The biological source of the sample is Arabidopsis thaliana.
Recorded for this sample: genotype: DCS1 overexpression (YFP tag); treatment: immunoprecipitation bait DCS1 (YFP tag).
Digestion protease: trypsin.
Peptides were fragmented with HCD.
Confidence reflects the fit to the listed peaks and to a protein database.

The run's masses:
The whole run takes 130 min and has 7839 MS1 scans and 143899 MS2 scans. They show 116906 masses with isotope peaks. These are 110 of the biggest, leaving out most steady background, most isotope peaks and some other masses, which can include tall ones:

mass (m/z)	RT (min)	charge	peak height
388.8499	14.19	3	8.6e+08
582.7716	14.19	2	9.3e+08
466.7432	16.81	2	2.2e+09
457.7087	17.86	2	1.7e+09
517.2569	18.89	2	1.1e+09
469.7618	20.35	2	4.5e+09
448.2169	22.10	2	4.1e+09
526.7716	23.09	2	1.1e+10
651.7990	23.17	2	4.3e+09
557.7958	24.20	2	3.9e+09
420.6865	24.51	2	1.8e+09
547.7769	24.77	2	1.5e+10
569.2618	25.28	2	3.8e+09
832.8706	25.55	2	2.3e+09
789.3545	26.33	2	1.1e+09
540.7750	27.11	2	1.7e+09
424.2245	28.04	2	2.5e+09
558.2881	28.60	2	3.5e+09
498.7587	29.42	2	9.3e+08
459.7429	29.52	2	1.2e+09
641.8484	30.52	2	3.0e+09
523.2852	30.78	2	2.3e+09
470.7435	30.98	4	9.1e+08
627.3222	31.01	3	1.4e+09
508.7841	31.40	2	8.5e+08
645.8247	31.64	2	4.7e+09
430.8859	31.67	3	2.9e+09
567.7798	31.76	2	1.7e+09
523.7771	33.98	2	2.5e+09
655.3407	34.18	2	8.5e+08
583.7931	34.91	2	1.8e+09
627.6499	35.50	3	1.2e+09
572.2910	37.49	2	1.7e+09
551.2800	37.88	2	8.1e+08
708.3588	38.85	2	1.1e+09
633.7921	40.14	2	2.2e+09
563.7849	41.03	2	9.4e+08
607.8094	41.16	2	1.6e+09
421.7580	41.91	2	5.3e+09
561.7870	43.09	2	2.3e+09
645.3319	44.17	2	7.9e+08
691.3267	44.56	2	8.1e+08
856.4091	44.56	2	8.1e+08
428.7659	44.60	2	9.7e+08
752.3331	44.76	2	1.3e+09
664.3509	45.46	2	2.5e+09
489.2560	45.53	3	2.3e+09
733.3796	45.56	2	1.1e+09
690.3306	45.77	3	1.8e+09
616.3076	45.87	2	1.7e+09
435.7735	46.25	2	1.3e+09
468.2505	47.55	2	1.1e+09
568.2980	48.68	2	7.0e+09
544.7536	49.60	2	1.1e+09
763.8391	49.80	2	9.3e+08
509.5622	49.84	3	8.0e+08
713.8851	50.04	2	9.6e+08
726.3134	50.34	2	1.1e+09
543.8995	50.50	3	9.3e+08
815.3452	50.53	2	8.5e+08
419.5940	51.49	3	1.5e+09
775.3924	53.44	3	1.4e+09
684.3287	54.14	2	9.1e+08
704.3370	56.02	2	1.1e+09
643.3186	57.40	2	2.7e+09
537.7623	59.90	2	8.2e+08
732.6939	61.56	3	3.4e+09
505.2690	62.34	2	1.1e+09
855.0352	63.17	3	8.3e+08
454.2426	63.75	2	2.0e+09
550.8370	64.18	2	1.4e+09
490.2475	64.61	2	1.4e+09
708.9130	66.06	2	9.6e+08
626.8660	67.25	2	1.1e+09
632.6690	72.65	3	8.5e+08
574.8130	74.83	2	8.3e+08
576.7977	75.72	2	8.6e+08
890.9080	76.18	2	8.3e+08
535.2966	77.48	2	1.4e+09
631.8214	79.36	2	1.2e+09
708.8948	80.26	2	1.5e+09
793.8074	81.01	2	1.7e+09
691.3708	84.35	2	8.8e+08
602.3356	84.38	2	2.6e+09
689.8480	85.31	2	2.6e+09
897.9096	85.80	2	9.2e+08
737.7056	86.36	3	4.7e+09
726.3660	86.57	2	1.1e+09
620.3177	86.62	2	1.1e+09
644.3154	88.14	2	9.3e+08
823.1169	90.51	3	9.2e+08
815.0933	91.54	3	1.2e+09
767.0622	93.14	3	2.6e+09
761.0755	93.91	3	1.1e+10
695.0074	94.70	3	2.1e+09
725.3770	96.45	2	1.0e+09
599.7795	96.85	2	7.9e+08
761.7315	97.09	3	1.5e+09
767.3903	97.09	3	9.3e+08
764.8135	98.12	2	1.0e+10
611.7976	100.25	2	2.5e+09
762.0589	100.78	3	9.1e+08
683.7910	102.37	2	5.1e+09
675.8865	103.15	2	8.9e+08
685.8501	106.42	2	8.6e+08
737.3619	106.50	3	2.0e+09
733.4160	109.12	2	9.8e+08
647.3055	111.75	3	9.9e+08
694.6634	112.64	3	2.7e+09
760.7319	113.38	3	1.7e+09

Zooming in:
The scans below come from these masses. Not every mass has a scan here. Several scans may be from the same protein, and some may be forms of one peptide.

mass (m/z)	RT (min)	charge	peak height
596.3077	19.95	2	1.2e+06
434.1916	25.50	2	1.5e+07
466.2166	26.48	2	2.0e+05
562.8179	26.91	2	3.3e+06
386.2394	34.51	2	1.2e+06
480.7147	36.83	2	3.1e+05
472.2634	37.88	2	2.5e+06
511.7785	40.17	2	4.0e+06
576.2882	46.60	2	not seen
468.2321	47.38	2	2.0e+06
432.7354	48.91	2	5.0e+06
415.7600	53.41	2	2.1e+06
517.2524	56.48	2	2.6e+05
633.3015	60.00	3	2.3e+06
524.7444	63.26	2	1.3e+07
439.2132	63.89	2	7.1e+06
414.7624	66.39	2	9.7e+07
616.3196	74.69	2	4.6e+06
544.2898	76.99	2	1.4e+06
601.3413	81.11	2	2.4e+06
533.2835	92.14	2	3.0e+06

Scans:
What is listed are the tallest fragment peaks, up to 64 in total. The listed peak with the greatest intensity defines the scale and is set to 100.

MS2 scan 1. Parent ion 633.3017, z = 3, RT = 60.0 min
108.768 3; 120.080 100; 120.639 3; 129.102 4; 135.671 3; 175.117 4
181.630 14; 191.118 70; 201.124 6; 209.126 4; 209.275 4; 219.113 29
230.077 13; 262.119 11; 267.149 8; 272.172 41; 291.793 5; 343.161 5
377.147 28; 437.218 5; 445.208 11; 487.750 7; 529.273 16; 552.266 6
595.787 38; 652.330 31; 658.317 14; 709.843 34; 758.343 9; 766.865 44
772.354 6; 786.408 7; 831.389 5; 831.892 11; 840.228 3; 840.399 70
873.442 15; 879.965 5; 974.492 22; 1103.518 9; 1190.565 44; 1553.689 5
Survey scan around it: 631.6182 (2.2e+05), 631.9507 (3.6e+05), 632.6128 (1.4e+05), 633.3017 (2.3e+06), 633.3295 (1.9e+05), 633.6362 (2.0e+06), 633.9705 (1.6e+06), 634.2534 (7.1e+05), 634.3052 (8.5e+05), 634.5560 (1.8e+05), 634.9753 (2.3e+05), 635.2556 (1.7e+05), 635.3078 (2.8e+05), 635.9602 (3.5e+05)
Interpretation: AFFNDISETSKEQEPR
Conf.: secure, 99%
From: NAD(P)-binding Rossmann-fold superfamily protein (At3g20790, A0A384L043)
Peaks accounted for:
120.08	Imm-F
175.12	y1
191.12	a2
201.12	int. IS
219.11	b2
230.08	int. ND
262.12	int. FN
272.17	y2
343.16	int. NDI
377.15	int. FND
487.75	y8^2
529.27	y4
552.27	y9^2
595.79	y10^2
652.33	y11^2
658.32	y5
709.84	y12^2
766.87	y13^2
786.41	y6
831.39	y14-H2O^2
831.89	y14-NH3^2
840.40	y14^2
873.44	y7
974.49	y8
1190.57	y10

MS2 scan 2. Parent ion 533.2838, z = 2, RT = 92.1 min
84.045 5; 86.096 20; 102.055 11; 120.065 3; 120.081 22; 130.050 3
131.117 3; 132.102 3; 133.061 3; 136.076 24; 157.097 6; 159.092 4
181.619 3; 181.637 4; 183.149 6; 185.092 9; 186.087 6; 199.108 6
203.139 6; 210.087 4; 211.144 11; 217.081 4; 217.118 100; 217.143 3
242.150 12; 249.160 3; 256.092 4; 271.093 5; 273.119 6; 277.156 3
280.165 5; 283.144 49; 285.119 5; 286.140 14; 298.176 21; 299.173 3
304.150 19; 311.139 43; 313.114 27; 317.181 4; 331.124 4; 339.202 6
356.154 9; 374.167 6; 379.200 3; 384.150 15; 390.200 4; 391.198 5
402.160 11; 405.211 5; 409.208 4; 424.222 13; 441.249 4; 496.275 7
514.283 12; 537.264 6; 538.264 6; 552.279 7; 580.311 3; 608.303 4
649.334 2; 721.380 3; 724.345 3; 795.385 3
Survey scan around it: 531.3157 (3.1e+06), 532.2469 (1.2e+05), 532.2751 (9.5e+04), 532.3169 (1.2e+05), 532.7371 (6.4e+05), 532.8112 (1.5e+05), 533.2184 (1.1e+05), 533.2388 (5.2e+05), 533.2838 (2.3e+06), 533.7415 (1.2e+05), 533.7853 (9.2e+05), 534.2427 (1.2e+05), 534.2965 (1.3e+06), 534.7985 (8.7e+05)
Interpretation: FYIQPLSPT
Conf.: secure, 99%
From: Oxygen-evolving enhancer protein 3-2, chloroplastic (PSBQ2, Q41932)
Peaks accounted for:
84.05	Imm-Q-NH3
86.10	Imm-L/I
102.06	y1-H2O
120.07	y1
120.08	Imm-F
136.08	Imm-Y
157.10	int. SP-CO
183.15	int. PL-CO
185.09	int. SP
199.11	y2-H2O
211.14	int. PL
217.12	y2
242.15	int. IQ
249.16	int. YI-CO
277.16	int. YI
280.17	int. PLS-H2O
283.14	a2
286.14	y3-H2O
298.18	int. PLS
304.15	y3
311.14	b2
339.20	int. IQP
405.21	int. YIQ
424.22	b3
496.28	y5-H2O
514.28	y5
552.28	b4
649.33	b5

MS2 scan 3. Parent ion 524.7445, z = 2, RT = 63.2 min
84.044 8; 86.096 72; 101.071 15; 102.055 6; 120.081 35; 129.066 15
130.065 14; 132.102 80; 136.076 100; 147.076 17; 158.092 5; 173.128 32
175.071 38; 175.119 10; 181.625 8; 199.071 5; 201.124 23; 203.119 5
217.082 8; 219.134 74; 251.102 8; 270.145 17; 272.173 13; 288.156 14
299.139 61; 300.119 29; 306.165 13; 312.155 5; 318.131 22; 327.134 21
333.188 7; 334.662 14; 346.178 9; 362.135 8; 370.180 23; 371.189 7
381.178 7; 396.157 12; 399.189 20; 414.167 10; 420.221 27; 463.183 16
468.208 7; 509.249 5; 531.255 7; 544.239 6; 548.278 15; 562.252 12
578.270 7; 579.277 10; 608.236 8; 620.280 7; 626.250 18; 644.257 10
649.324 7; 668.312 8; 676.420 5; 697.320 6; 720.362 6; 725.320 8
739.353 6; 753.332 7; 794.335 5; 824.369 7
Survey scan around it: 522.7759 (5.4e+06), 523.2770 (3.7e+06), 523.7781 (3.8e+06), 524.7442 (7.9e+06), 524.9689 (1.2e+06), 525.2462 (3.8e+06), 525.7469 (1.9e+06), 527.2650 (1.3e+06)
Interpretation: YYSETVSSL
Conf.: secure, 99%
From: Oxygen-evolving enhancer protein 3-2, chloroplastic (PSBQ2, Q41932)
Peaks accounted for:
84.04	Imm-E-H2O
86.10	Imm-L/I
102.06	Imm-E
132.10	y1
136.08	Imm-Y
147.08	int. SS-CO
175.07	int. SS
199.07	int. SE-H2O
201.12	y2-H2O
217.08	int. SE
219.13	y2
251.10	int. YS
288.16	y3-H2O
299.14	a2
300.12	int. SET-H2O
306.17	y3
318.13	int. SET
327.13	b2
396.16	b3-H2O
414.17	b3
626.25	b5-H2O
644.26	b5
725.32	b6-H2O

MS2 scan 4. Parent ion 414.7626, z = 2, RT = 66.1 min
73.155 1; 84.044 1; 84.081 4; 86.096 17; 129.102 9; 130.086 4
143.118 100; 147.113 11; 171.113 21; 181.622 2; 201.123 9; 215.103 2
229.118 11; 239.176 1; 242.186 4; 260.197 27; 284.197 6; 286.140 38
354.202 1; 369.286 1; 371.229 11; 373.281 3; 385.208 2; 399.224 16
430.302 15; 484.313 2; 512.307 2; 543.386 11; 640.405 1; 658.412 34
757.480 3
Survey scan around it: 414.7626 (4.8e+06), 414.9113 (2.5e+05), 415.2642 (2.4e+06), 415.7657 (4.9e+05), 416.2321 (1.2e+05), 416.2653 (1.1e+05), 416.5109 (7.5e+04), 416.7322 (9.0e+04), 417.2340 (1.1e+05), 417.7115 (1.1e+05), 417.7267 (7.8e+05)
Interpretation: IDGIGLIK
Conf.: uncertain, 60%
Next best: LGDLVLAK [outside chance, 35%]
More than one peptide fits the precursor and some of the fragments.
From: FRIGIDA-like protein 1 (FRL1, Q9FFF1), if the peptide is right
Fragments explained for the first candidate:
84.08	Imm-K-NH3
86.10	Imm-L/I
129.10	y1-H2O
130.09	y1-NH3
143.12	int. GI-CO
147.11	y1
171.11	int. GI
201.12	a2
229.12	b2
242.19	y2-H2O
260.20	y2
284.20	int. IGL
286.14	b3
371.23	a4
373.28	y3
399.22	b4
430.30	y4
543.39	y5

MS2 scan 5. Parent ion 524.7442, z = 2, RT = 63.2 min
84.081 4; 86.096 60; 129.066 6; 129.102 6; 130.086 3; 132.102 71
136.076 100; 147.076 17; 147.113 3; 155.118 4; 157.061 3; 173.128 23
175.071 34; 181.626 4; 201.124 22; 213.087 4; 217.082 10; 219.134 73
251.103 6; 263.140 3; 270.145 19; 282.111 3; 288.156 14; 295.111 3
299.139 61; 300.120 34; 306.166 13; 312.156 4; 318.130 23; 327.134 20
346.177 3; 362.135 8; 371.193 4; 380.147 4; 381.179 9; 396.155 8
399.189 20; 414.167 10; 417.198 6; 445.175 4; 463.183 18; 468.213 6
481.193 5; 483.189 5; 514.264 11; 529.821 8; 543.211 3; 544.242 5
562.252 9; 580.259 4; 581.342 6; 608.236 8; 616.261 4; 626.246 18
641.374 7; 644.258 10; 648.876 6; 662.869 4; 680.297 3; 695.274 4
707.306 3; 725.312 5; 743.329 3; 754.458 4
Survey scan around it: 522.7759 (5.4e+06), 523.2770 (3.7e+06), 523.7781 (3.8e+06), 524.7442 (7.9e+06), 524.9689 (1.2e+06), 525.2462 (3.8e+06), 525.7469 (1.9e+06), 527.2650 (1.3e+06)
Same precursor as scan 3 and at about the same time. Recurring here: that scan's b2, b3, b5, y1, y2 and y3.
Interpretation: YYSETVSSL
Conf.: secure, 99%
From: Oxygen-evolving enhancer protein 3-2, chloroplastic (PSBQ2, Q41932)
Peaks accounted for:
86.10	Imm-L/I
132.10	y1
136.08	Imm-Y
147.08	int. SS-CO
157.06	int. SS-H2O
175.07	int. SS
201.12	y2-H2O
217.08	int. SE
219.13	y2
251.10	int. YS
288.16	y3-H2O
299.14	a2
300.12	int. SET-H2O
306.17	y3
318.13	int. SET
327.13	b2
362.14	int. YSE-H2O
380.15	int. YSE
396.16	b3-H2O
414.17	b3
417.20	int. SETV
481.19	int. YSET
543.21	b4
616.26	a5
626.25	b5-H2O
644.26	b5
725.31	b6-H2O
743.33	b6

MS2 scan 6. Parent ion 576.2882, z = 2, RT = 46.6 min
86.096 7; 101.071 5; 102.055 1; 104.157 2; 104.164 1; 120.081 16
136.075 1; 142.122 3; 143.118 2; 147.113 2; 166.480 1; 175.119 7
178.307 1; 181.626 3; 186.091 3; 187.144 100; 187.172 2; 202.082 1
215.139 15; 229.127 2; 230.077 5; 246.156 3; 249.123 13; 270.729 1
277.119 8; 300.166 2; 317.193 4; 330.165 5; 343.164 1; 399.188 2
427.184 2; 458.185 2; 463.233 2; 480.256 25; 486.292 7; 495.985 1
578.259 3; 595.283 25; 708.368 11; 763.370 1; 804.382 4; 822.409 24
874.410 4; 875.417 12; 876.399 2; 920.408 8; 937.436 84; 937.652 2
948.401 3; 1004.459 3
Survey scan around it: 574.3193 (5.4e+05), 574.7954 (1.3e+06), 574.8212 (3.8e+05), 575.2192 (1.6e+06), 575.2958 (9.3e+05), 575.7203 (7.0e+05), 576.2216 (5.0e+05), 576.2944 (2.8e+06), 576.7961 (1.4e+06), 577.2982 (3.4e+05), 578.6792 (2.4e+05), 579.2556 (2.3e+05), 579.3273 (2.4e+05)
Interpretation: TIDNLDYAAR
Conf.: secure, 99%
From: Oxygen-evolving enhancer protein 3-2, chloroplastic (PSBQ2, Q41932)
Peaks accounted for:
86.10	Imm-L/I
136.08	Imm-Y
175.12	y1
187.14	a2
202.08	int. DN-CO
215.14	b2
229.13	y2-NH3
230.08	int. DN
246.16	y2
300.17	y3-NH3
317.19	y3
330.17	b3
343.16	int. IDN
427.18	b4-NH3
458.19	int. DNLD
463.23	y4-NH3
480.26	y4
578.26	y5-NH3
595.28	y5
708.37	y6
822.41	y7
920.41	y8-NH3
937.44	y8

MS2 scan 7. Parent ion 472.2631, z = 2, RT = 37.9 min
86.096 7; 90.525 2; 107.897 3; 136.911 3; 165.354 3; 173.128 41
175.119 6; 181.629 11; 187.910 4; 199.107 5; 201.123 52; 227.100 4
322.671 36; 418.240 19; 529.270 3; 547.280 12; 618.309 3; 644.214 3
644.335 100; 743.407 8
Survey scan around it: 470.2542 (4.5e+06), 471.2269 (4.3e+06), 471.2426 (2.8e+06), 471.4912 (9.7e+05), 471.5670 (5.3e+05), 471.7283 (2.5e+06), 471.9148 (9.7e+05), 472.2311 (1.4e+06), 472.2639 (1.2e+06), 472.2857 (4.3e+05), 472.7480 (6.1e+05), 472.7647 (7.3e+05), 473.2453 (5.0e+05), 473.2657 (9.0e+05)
Interpretation: SLVPESGVR
Conf.: secure, 99%
From: Expressed protein (At2g44640, O80503)
Peaks accounted for:
86.10	Imm-L/I
173.13	a2
175.12	y1
199.11	int. PE-CO
201.12	b2
227.10	int. PE
322.67	y6^2
418.24	y4
529.27	y5-H2O
547.28	y5
644.34	y6
743.41	y7

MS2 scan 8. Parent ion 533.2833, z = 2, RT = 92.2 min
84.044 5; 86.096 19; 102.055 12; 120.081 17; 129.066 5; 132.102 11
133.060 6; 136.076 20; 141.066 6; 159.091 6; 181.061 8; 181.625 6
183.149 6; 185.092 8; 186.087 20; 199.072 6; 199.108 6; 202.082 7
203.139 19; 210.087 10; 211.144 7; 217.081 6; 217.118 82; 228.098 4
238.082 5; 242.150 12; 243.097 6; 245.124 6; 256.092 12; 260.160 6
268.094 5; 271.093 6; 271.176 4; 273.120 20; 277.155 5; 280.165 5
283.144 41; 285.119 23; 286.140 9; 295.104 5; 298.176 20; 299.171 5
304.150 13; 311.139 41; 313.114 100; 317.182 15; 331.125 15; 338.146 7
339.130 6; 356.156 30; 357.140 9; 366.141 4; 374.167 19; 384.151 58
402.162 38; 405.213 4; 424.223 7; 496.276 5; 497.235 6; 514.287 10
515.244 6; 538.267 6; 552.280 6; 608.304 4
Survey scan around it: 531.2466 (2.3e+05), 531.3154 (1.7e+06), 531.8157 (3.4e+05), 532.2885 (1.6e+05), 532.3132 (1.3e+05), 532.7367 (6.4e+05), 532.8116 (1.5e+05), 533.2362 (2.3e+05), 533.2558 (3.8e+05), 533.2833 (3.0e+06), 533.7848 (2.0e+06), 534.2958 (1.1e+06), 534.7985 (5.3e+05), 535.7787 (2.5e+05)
The same precursor as scan 2 and at about the same time. Recurring here: that scan's b2, b3, b4, y2, y3 and y5.
Interpretation: FYIQPLSPT
Conf.: secure, 98%
From: Oxygen-evolving enhancer protein 3-2, chloroplastic (PSBQ2, Q41932)
Peaks accounted for:
84.04	Imm-Q-NH3
86.10	Imm-L/I
102.06	y1-H2O
120.08	Imm-F
136.08	Imm-Y
199.11	y2-H2O
217.12	y2
280.17	int. PLS-H2O
283.14	a2
286.14	y3-H2O
298.18	int. PLS
304.15	y3
311.14	b2
405.21	int. YIQ
424.22	b3
496.28	y5-H2O
514.29	y5
552.28	b4

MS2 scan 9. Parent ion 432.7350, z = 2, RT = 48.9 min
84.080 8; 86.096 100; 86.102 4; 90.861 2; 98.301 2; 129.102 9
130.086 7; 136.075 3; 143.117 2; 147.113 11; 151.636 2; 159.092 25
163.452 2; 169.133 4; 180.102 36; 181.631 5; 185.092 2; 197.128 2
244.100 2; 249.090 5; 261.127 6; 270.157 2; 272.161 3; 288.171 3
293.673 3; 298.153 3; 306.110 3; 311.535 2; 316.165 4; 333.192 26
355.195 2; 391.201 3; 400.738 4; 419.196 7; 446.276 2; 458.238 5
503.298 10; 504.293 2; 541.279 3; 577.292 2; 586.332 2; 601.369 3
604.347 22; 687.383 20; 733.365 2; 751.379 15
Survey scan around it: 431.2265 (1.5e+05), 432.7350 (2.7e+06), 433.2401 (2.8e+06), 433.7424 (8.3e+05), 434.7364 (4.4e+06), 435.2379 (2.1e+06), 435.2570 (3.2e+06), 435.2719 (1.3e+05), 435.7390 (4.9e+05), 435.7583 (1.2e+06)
Interpretation: IM[+15.9949]TGLWK
Conf.: secure, 99%
From: Cytochrome b-c1 complex subunit 8-1, mitochondrial (UCRQ-1, Q9SG91) (or a close relative)
Peaks accounted for:
84.08	Imm-K-NH3
86.10	Imm-L/I
129.10	y1-H2O
130.09	y1-NH3
147.11	y1
159.09	Imm-W
197.13	b2-CH4SO
249.09	int. M[+15.9949]T
261.13	b2
272.16	int. TGL
293.67	y5-H2O^2
306.11	int. M[+15.9949]TG
316.17	y2-NH3
333.19	y2
355.20	b4-CH4SO
391.20	a4
400.74	p-CH4SO^2
419.20	b4
446.28	y3
458.24	int. TGLW
503.30	y4
586.33	y5-H2O
604.35	y5
687.38	y6-CH4SO
733.37	y6-H2O
751.38	y6

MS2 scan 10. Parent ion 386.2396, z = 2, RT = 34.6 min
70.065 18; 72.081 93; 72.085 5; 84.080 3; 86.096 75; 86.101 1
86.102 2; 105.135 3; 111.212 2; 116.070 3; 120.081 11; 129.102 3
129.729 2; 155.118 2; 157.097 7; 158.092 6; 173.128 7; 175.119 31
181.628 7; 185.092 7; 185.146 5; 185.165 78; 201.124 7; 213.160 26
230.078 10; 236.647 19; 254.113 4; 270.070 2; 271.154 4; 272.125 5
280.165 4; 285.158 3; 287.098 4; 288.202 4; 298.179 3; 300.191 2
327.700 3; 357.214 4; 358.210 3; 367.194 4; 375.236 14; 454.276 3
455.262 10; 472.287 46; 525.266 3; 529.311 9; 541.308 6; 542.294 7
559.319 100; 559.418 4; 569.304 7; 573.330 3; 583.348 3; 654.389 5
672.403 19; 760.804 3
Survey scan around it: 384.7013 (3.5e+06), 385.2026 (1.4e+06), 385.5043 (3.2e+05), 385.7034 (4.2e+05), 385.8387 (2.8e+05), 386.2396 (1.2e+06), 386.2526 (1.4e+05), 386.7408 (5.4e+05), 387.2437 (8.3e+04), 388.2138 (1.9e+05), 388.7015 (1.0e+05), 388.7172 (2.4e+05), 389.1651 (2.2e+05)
Interpretation: LVSPSLR
Conf.: favoured, 70%
Next best: VLSPSLR [outside chance, 5%]
The peaks leave doubt about the order of one residue pair.
From: Pentatricopeptide repeat-containing protein At5g47360 (At5g47360, Q9LVS3), if the peptide is right
Fragments explained for the first candidate:
70.07	Imm-P
72.08	Imm-V
86.10	Imm-L/I
157.10	int. SP-CO
158.09	y1-NH3
173.13	int. SL-CO
175.12	y1
185.09	int. SP
185.17	a2
201.12	int. SL
213.16	b2
236.65	y4^2
254.11	int. SPS-H2O
271.15	y5-H2O^2
272.13	int. SPS
280.17	y5^2
288.20	y2
300.19	b3
358.21	y3-NH3
375.24	y3
454.28	y4-H2O
455.26	y4-NH3
472.29	y4
541.31	y5-H2O
542.29	y5-NH3
559.32	y5

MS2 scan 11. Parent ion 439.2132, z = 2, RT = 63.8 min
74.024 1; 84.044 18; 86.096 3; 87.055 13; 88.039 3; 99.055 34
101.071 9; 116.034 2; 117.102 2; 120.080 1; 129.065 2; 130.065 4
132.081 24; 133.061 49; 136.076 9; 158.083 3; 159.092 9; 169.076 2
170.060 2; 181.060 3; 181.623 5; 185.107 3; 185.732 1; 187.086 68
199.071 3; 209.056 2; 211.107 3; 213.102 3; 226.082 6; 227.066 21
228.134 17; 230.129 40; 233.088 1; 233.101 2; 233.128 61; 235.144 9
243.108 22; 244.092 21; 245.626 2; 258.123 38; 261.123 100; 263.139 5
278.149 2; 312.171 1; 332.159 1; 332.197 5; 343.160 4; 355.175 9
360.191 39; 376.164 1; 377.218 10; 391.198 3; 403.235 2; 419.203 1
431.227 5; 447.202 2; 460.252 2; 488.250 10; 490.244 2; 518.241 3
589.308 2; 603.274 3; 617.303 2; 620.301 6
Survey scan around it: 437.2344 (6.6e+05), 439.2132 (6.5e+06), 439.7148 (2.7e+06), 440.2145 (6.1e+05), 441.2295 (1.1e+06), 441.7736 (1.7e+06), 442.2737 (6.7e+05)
Interpretation: AWPYVQN
Conf.: probable, 95%
From: Oxygen-evolving enhancer protein 3-2, chloroplastic (PSBQ2, Q41932) (or a close relative)
Peaks accounted for:
84.04	Imm-Q-NH3
87.06	Imm-N
101.07	Imm-Q
116.03	y1-NH3
133.06	y1
136.08	Imm-Y
159.09	Imm-W
228.13	int. VQ
230.13	a2
235.14	int. YV-CO
243.11	y2-H2O
244.09	y2-NH3
258.12	b2
261.12	y2
263.14	int. YV
343.16	y3-NH3
355.18	b3
360.19	y3
391.20	int. YVQ
447.20	int. WPY
488.25	int. PYVQ
490.24	a4
518.24	b4
589.31	a5
603.27	y5-NH3
617.30	b5
620.30	y5

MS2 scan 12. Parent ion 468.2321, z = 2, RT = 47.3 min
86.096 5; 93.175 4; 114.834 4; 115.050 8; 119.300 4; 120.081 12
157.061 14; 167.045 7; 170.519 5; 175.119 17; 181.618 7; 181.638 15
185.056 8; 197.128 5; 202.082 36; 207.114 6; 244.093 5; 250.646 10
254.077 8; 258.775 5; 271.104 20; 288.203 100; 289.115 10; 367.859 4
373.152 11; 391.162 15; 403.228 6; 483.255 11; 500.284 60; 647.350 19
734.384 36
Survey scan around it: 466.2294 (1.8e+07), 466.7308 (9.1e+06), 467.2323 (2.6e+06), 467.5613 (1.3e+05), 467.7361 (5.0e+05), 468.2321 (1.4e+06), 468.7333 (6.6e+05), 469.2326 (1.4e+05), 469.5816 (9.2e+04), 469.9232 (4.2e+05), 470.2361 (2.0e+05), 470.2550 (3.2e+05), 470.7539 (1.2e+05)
Interpretation: SNSFPDLR
Conf.: secure, 99%
From: Putative MO25-like protein At4g17270 (At4g17270, Q9M0M4)
Peaks accounted for:
86.10	Imm-L/I
120.08	Imm-F
175.12	y1
185.06	b2-NH3
202.08	b2
250.65	y4^2
271.10	b3-H2O
288.20	y2
289.12	b3
403.23	y3
483.26	y4-NH3
500.28	y4
647.35	y5
734.38	y6

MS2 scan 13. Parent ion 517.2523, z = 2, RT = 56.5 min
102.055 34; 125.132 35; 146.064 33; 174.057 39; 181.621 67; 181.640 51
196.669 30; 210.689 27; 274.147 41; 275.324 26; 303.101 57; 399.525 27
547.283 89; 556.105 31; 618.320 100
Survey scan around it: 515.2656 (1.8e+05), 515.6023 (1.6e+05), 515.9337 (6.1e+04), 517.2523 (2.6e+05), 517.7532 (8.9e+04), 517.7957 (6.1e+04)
Interpretation: [+42.0106]-MEIAPSTSR
Conf.: secure, 99%
From: Phosphoinositide phosphatase SAC8 (SAC8, Q96328)
Peaks accounted for:
102.06	Imm-E
146.06	a1
174.06	b1
274.15	y5^2
303.10	b2
547.28	y5
618.32	y6

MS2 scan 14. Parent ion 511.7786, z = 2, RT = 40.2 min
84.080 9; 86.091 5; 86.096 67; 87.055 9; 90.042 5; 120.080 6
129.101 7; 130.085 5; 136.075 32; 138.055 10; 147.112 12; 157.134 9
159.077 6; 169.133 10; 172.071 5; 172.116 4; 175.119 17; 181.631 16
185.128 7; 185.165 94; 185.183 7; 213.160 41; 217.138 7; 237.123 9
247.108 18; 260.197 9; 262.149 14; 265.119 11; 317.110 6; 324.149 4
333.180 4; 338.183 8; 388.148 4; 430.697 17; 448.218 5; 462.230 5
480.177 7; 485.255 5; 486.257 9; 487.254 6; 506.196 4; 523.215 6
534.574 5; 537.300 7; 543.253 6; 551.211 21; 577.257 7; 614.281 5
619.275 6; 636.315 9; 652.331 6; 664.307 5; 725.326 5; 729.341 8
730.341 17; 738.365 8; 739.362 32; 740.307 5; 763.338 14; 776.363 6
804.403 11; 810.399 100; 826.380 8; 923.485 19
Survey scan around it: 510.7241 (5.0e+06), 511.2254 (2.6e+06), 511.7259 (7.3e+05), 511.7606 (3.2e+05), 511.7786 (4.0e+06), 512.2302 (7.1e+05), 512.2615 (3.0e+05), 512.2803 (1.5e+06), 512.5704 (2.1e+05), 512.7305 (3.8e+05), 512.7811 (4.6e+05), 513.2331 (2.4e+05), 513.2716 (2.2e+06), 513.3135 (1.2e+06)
Interpretation: VLASDNYIK
Conf.: secure, 99%
From: Peptidyl-prolyl cis-trans isomerase FKBP20-2, chloroplastic (FKBP20-2, Q0WRJ7)
Peaks accounted for:
84.08	Imm-K-NH3
86.10	Imm-L/I
87.06	Imm-N
129.10	y1-H2O
130.09	y1-NH3
136.08	Imm-Y
147.11	y1
157.13	int. LA-CO
159.08	int. AS
185.13	int. LA
185.17	a2
213.16	b2
260.20	y2
317.11	int. SDN
388.15	int. ASDN
486.26	b5
537.30	y4
652.33	y5
739.36	y6
810.40	y7
923.49	y8

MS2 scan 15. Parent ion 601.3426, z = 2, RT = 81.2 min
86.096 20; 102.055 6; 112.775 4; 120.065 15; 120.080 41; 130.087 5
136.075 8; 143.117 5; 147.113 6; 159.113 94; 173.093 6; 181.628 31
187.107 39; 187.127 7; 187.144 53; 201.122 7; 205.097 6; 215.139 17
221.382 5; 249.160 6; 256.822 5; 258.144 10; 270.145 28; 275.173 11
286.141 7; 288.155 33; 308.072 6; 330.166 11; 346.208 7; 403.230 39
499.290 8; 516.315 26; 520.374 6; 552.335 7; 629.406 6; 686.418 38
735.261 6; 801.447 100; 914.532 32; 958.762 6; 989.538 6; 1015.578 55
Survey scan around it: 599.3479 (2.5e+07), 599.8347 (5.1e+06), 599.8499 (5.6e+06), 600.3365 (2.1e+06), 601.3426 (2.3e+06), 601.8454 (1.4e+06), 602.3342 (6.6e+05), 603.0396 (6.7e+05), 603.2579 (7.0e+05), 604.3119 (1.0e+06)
Interpretation: SVTIDGLLGAQK
Conf.: secure, 99%
From: Vicilin-like seed storage protein At4g36700 (At4g36700, F4JQG6)
Peaks accounted for:
86.10	Imm-L/I
130.09	y1-NH3
147.11	y1
159.11	a2
187.11	b2
187.14	int. TI-CO
201.12	int. VT
215.14	int. TI
258.14	y2-NH3
270.15	b3-H2O
275.17	y2
286.14	int. IDG
288.16	b3
330.17	int. TID
346.21	y3
403.23	y4
499.29	y5-NH3
516.32	y5
686.42	y7
801.45	y8
914.53	y9
1015.58	y10

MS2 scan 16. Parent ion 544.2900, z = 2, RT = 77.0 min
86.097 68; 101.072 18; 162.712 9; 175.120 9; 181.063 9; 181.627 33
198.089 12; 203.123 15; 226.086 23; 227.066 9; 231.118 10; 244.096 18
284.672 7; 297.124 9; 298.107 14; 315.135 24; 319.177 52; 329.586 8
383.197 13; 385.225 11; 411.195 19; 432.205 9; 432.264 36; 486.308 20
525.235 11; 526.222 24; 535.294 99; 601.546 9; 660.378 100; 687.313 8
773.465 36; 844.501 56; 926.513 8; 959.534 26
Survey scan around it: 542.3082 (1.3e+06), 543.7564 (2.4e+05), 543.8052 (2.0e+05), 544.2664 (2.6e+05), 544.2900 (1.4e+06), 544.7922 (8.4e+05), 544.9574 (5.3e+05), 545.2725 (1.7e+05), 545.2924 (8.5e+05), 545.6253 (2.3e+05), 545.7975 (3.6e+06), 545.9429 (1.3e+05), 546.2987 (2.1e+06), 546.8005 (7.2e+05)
Interpretation: QDALDLISGR
Conf.: secure, 99%
From: Phosphoinositide phosphatase SAC8 (SAC8, Q96328)
Peaks accounted for:
86.10	Imm-L/I
101.07	a1
175.12	y1
226.09	b2-H2O
244.10	b2
297.12	b3-H2O
298.11	b3-NH3
315.14	b3
319.18	y3
411.20	b4-NH3
432.26	y4
525.24	b5-H2O
526.22	b5-NH3
535.29	p-H2O^2
660.38	y6
773.47	y7
844.50	y8
959.53	y9

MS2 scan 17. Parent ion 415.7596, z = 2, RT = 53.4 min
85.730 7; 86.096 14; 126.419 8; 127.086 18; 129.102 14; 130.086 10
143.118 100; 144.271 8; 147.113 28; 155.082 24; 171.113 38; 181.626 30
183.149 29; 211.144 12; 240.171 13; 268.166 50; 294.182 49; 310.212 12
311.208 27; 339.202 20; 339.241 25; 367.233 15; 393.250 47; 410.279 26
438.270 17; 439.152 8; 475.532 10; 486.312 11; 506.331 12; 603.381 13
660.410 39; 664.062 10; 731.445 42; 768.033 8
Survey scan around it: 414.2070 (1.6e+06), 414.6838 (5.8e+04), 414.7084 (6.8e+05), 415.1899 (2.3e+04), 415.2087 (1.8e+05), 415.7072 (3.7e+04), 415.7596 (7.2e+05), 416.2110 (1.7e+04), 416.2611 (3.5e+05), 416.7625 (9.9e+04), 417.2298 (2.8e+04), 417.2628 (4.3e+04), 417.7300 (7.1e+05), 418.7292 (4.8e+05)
Interpretation: VAGPIVFK
Conf.: secure, 99%
From: Expressed protein (At2g44640, O80503)
Peaks accounted for:
86.10	Imm-L/I
127.09	int. GP-CO
129.10	y1-H2O
130.09	y1-NH3
143.12	a2
147.11	y1
155.08	int. GP
171.11	b2
183.15	int. PI-CO
211.14	int. PI
268.17	int. GPI
294.18	y2
310.21	int. PIV
339.20	int. AGPI
367.23	int. GPIV
393.25	y3
410.28	a5
438.27	b5
506.33	y4
603.38	y5
660.41	y6
731.45	y7

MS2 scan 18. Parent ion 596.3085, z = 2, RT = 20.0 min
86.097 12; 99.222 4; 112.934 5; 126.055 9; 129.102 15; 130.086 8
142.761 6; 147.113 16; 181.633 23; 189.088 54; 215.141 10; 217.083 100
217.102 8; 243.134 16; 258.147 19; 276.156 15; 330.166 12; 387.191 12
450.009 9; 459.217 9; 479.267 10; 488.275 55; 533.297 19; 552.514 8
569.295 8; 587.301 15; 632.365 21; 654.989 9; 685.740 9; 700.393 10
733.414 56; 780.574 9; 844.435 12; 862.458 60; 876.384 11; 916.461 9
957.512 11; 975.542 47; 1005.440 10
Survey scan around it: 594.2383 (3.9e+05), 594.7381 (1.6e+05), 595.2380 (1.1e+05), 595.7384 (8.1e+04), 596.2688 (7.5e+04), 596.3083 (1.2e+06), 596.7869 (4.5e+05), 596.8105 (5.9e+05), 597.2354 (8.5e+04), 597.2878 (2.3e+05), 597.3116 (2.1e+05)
Interpretation: SELETVKEEK
Conf.: secure, 99%
From: WEB family protein At5g16730, chloroplastic (At5g16730, Q9LFE4)
Peaks accounted for:
86.10	Imm-L/I
129.10	y1-H2O
130.09	y1-NH3
147.11	y1
189.09	a2
215.14	int. EL-CO
217.08	b2
243.13	int. EL
258.15	y2-H2O
276.16	y2
330.17	b3
387.19	y3-H2O
459.22	b4
479.27	y8-H2O^2
488.28	y8^2
533.30	y4
587.30	p-H2O^2
632.37	y5
733.41	y6
862.46	y7
916.46	b8
975.54	y8

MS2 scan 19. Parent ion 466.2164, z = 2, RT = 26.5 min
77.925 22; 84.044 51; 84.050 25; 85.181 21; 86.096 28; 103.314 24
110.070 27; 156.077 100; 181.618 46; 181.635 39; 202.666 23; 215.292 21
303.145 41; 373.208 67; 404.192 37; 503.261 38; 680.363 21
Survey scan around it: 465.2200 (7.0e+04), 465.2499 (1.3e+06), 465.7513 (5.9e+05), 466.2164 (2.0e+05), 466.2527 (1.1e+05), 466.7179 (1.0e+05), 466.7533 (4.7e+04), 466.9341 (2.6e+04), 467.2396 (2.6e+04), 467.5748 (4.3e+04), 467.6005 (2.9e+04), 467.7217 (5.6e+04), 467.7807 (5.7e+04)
Interpretation: DGQQVTFH
Conf.: secure, 99%
From: Peptidyl-prolyl cis-trans isomerase FKBP20-2, chloroplastic (FKBP20-2, Q0WRJ7)
Peaks accounted for:
84.04	Imm-Q-NH3
110.07	Imm-H
156.08	y1
303.15	y2
404.19	y3
503.26	y4

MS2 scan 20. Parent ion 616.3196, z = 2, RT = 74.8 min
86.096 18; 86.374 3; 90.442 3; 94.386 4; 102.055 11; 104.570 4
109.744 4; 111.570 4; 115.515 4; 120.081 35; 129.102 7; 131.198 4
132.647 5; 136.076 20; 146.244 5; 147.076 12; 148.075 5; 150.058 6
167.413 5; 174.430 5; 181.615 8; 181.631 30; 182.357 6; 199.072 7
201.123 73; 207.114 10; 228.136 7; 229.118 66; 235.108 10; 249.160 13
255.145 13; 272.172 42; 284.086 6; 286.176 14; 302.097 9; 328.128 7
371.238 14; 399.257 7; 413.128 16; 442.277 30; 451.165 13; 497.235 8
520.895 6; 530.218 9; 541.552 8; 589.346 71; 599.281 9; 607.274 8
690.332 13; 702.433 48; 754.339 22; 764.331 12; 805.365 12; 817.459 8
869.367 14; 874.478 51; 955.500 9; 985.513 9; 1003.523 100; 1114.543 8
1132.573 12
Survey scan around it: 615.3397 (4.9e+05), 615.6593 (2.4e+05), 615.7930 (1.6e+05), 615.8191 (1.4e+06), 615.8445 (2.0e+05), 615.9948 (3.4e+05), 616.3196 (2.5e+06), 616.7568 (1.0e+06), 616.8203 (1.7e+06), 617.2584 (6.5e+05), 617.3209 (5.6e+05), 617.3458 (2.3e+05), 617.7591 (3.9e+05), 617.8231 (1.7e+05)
Interpretation: VEEGDIFAVPR
Conf.: secure, 99%
From: Vicilin-like seed storage protein At4g36700 (At4g36700, F4JQG6)
Peaks accounted for:
86.10	Imm-L/I
102.06	Imm-E
120.08	Imm-F
201.12	a2
229.12	b2
255.15	y2-NH3
272.17	y2
284.09	int. EGD-H2O
302.10	int. EGD
371.24	y3
442.28	y4
589.35	y5
702.43	y6
817.46	y7
874.48	y8
985.51	y9-H2O
1003.52	y9
1114.54	y10-H2O
1132.57	y10

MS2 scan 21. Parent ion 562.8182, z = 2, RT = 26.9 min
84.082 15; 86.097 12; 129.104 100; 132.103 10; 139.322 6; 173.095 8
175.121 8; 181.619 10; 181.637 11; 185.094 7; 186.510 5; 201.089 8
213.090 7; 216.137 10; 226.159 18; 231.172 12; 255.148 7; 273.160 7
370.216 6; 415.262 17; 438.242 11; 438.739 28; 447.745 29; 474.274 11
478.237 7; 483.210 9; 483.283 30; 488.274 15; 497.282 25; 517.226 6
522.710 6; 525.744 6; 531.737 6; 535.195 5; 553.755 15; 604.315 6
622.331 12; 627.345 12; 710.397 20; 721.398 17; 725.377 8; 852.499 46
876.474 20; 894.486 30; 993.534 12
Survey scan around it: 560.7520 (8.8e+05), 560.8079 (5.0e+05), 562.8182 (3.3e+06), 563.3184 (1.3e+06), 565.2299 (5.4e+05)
Interpretation: GSKPKPDPSVL
Conf.: secure, 99%
From: Peroxisomal fatty acid beta-oxidation multifunctional protein AIM1 (AIM1, Q9ZPI6)
Peaks accounted for:
84.08	Imm-K-NH3
86.10	Imm-L/I
132.10	y1
185.09	int. PS
213.09	int. PD
216.14	int. SK
226.16	int. KP
231.17	y2
255.15	b3-H2O
273.16	b3
370.22	b4
415.26	y4
438.24	int. PKPD
438.74	b9-H2O^2
447.75	b9^2
488.27	b10-H2O^2
497.28	b10^2
622.33	int. PKPDPS
627.35	y6
710.40	b7
852.50	y8
876.47	b9-H2O
894.49	b9

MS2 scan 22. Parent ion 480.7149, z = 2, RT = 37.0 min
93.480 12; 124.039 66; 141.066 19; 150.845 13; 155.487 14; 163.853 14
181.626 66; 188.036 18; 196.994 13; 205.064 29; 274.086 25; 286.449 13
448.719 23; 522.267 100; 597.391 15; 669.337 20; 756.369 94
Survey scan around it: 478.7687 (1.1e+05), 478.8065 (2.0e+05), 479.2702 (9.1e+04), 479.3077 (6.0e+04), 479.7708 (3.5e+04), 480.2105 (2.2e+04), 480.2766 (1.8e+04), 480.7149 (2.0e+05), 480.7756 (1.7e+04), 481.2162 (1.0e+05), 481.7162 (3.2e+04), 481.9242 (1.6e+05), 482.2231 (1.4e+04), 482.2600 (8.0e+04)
Interpretation: GM[+15.9949]SFPSYR
Conf.: probable, 85%
From: Peroxisomal fatty acid beta-oxidation multifunctional protein AIM1 (AIM1, Q9ZPI6)
Peaks accounted for:
141.07	b2-CH4SO
205.06	b2
274.09	b3-H2O
448.72	p-CH4SO^2
522.27	y4
669.34	y5
756.37	y6

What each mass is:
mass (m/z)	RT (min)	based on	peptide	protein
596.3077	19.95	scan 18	SELETVKEEK	At5g16730
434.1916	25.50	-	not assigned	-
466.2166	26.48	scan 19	DGQQVTFH	FKBP20-2
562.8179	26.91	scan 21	GSKPKPDPSVL	AIM1
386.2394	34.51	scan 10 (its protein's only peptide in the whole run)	LVSPSLR (uncertain)	At5g47360, if the peptide is right (rests on one peptide)
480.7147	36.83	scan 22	GM[+15.9949]SFPSYR	AIM1
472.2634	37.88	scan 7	SLVPESGVR	Expressed protein (O80503)
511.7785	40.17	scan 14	VLASDNYIK	FKBP20-2
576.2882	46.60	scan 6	TIDNLDYAAR	PSBQ2
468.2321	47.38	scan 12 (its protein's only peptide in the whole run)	SNSFPDLR	At4g17270 (rests on one peptide)
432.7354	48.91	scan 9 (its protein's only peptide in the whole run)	IM[+15.9949]TGLWK	UCRQ-1 (or a close relative) (rests on one peptide)
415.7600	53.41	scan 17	VAGPIVFK	Expressed protein (O80503)
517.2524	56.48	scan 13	[+42.0106]-MEIAPSTSR	SAC8
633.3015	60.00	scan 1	AFFNDISETSKEQEPR	NAD(P)-binding Rossmann-fold superfamily protein (A0A384L043)
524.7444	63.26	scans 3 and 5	YYSETVSSL	PSBQ2
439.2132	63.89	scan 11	AWPYVQN	PSBQ2 (or a close relative)
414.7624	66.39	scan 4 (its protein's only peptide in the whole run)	IDGIGLIK (uncertain)	FRL1, if the peptide is right (rests on one peptide)
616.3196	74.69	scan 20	VEEGDIFAVPR	At4g36700
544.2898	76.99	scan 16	QDALDLISGR	SAC8
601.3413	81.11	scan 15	SVTIDGLLGAQK	At4g36700
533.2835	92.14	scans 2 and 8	FYIQPLSPT	PSBQ2

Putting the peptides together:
- Scans 2, 3, 5, 6, 8 and 11: 4 peptides of Oxygen-evolving enhancer protein 3-2, chloroplastic (PSBQ2, Q41932). These scans cover residues 119-127, 151-157, 195-204 and 214-222 of its 230 residues. 1 of the peptides could also come from a close relative.
- Scans 7 and 17: 2 peptides of Expressed protein (At2g44640, O80503). These scans cover residues 210-218 and 393-400 of its 451 residues.
- Scans 13 and 16: 2 peptides of Phosphoinositide phosphatase SAC8 (SAC8, Q96328). These scans cover residues 1-9 and 496-505 of its 588 residues.
- Scans 14 and 19: 2 peptides of Peptidyl-prolyl cis-trans isomerase FKBP20-2, chloroplastic (FKBP20-2, Q0WRJ7). These scans cover residues 109-117 and 137-144 of its 242 residues.
- Scans 15 and 20: 2 peptides of Vicilin-like seed storage protein At4g36700 (At4g36700, F4JQG6). These scans cover residues 353-363 and 417-428 of its 522 residues.
- Scans 21 and 22: 2 peptides of Peroxisomal fatty acid beta-oxidation multifunctional protein AIM1 (AIM1, Q9ZPI6). These scans cover residues 588-598 and 658-665 of its 721 residues.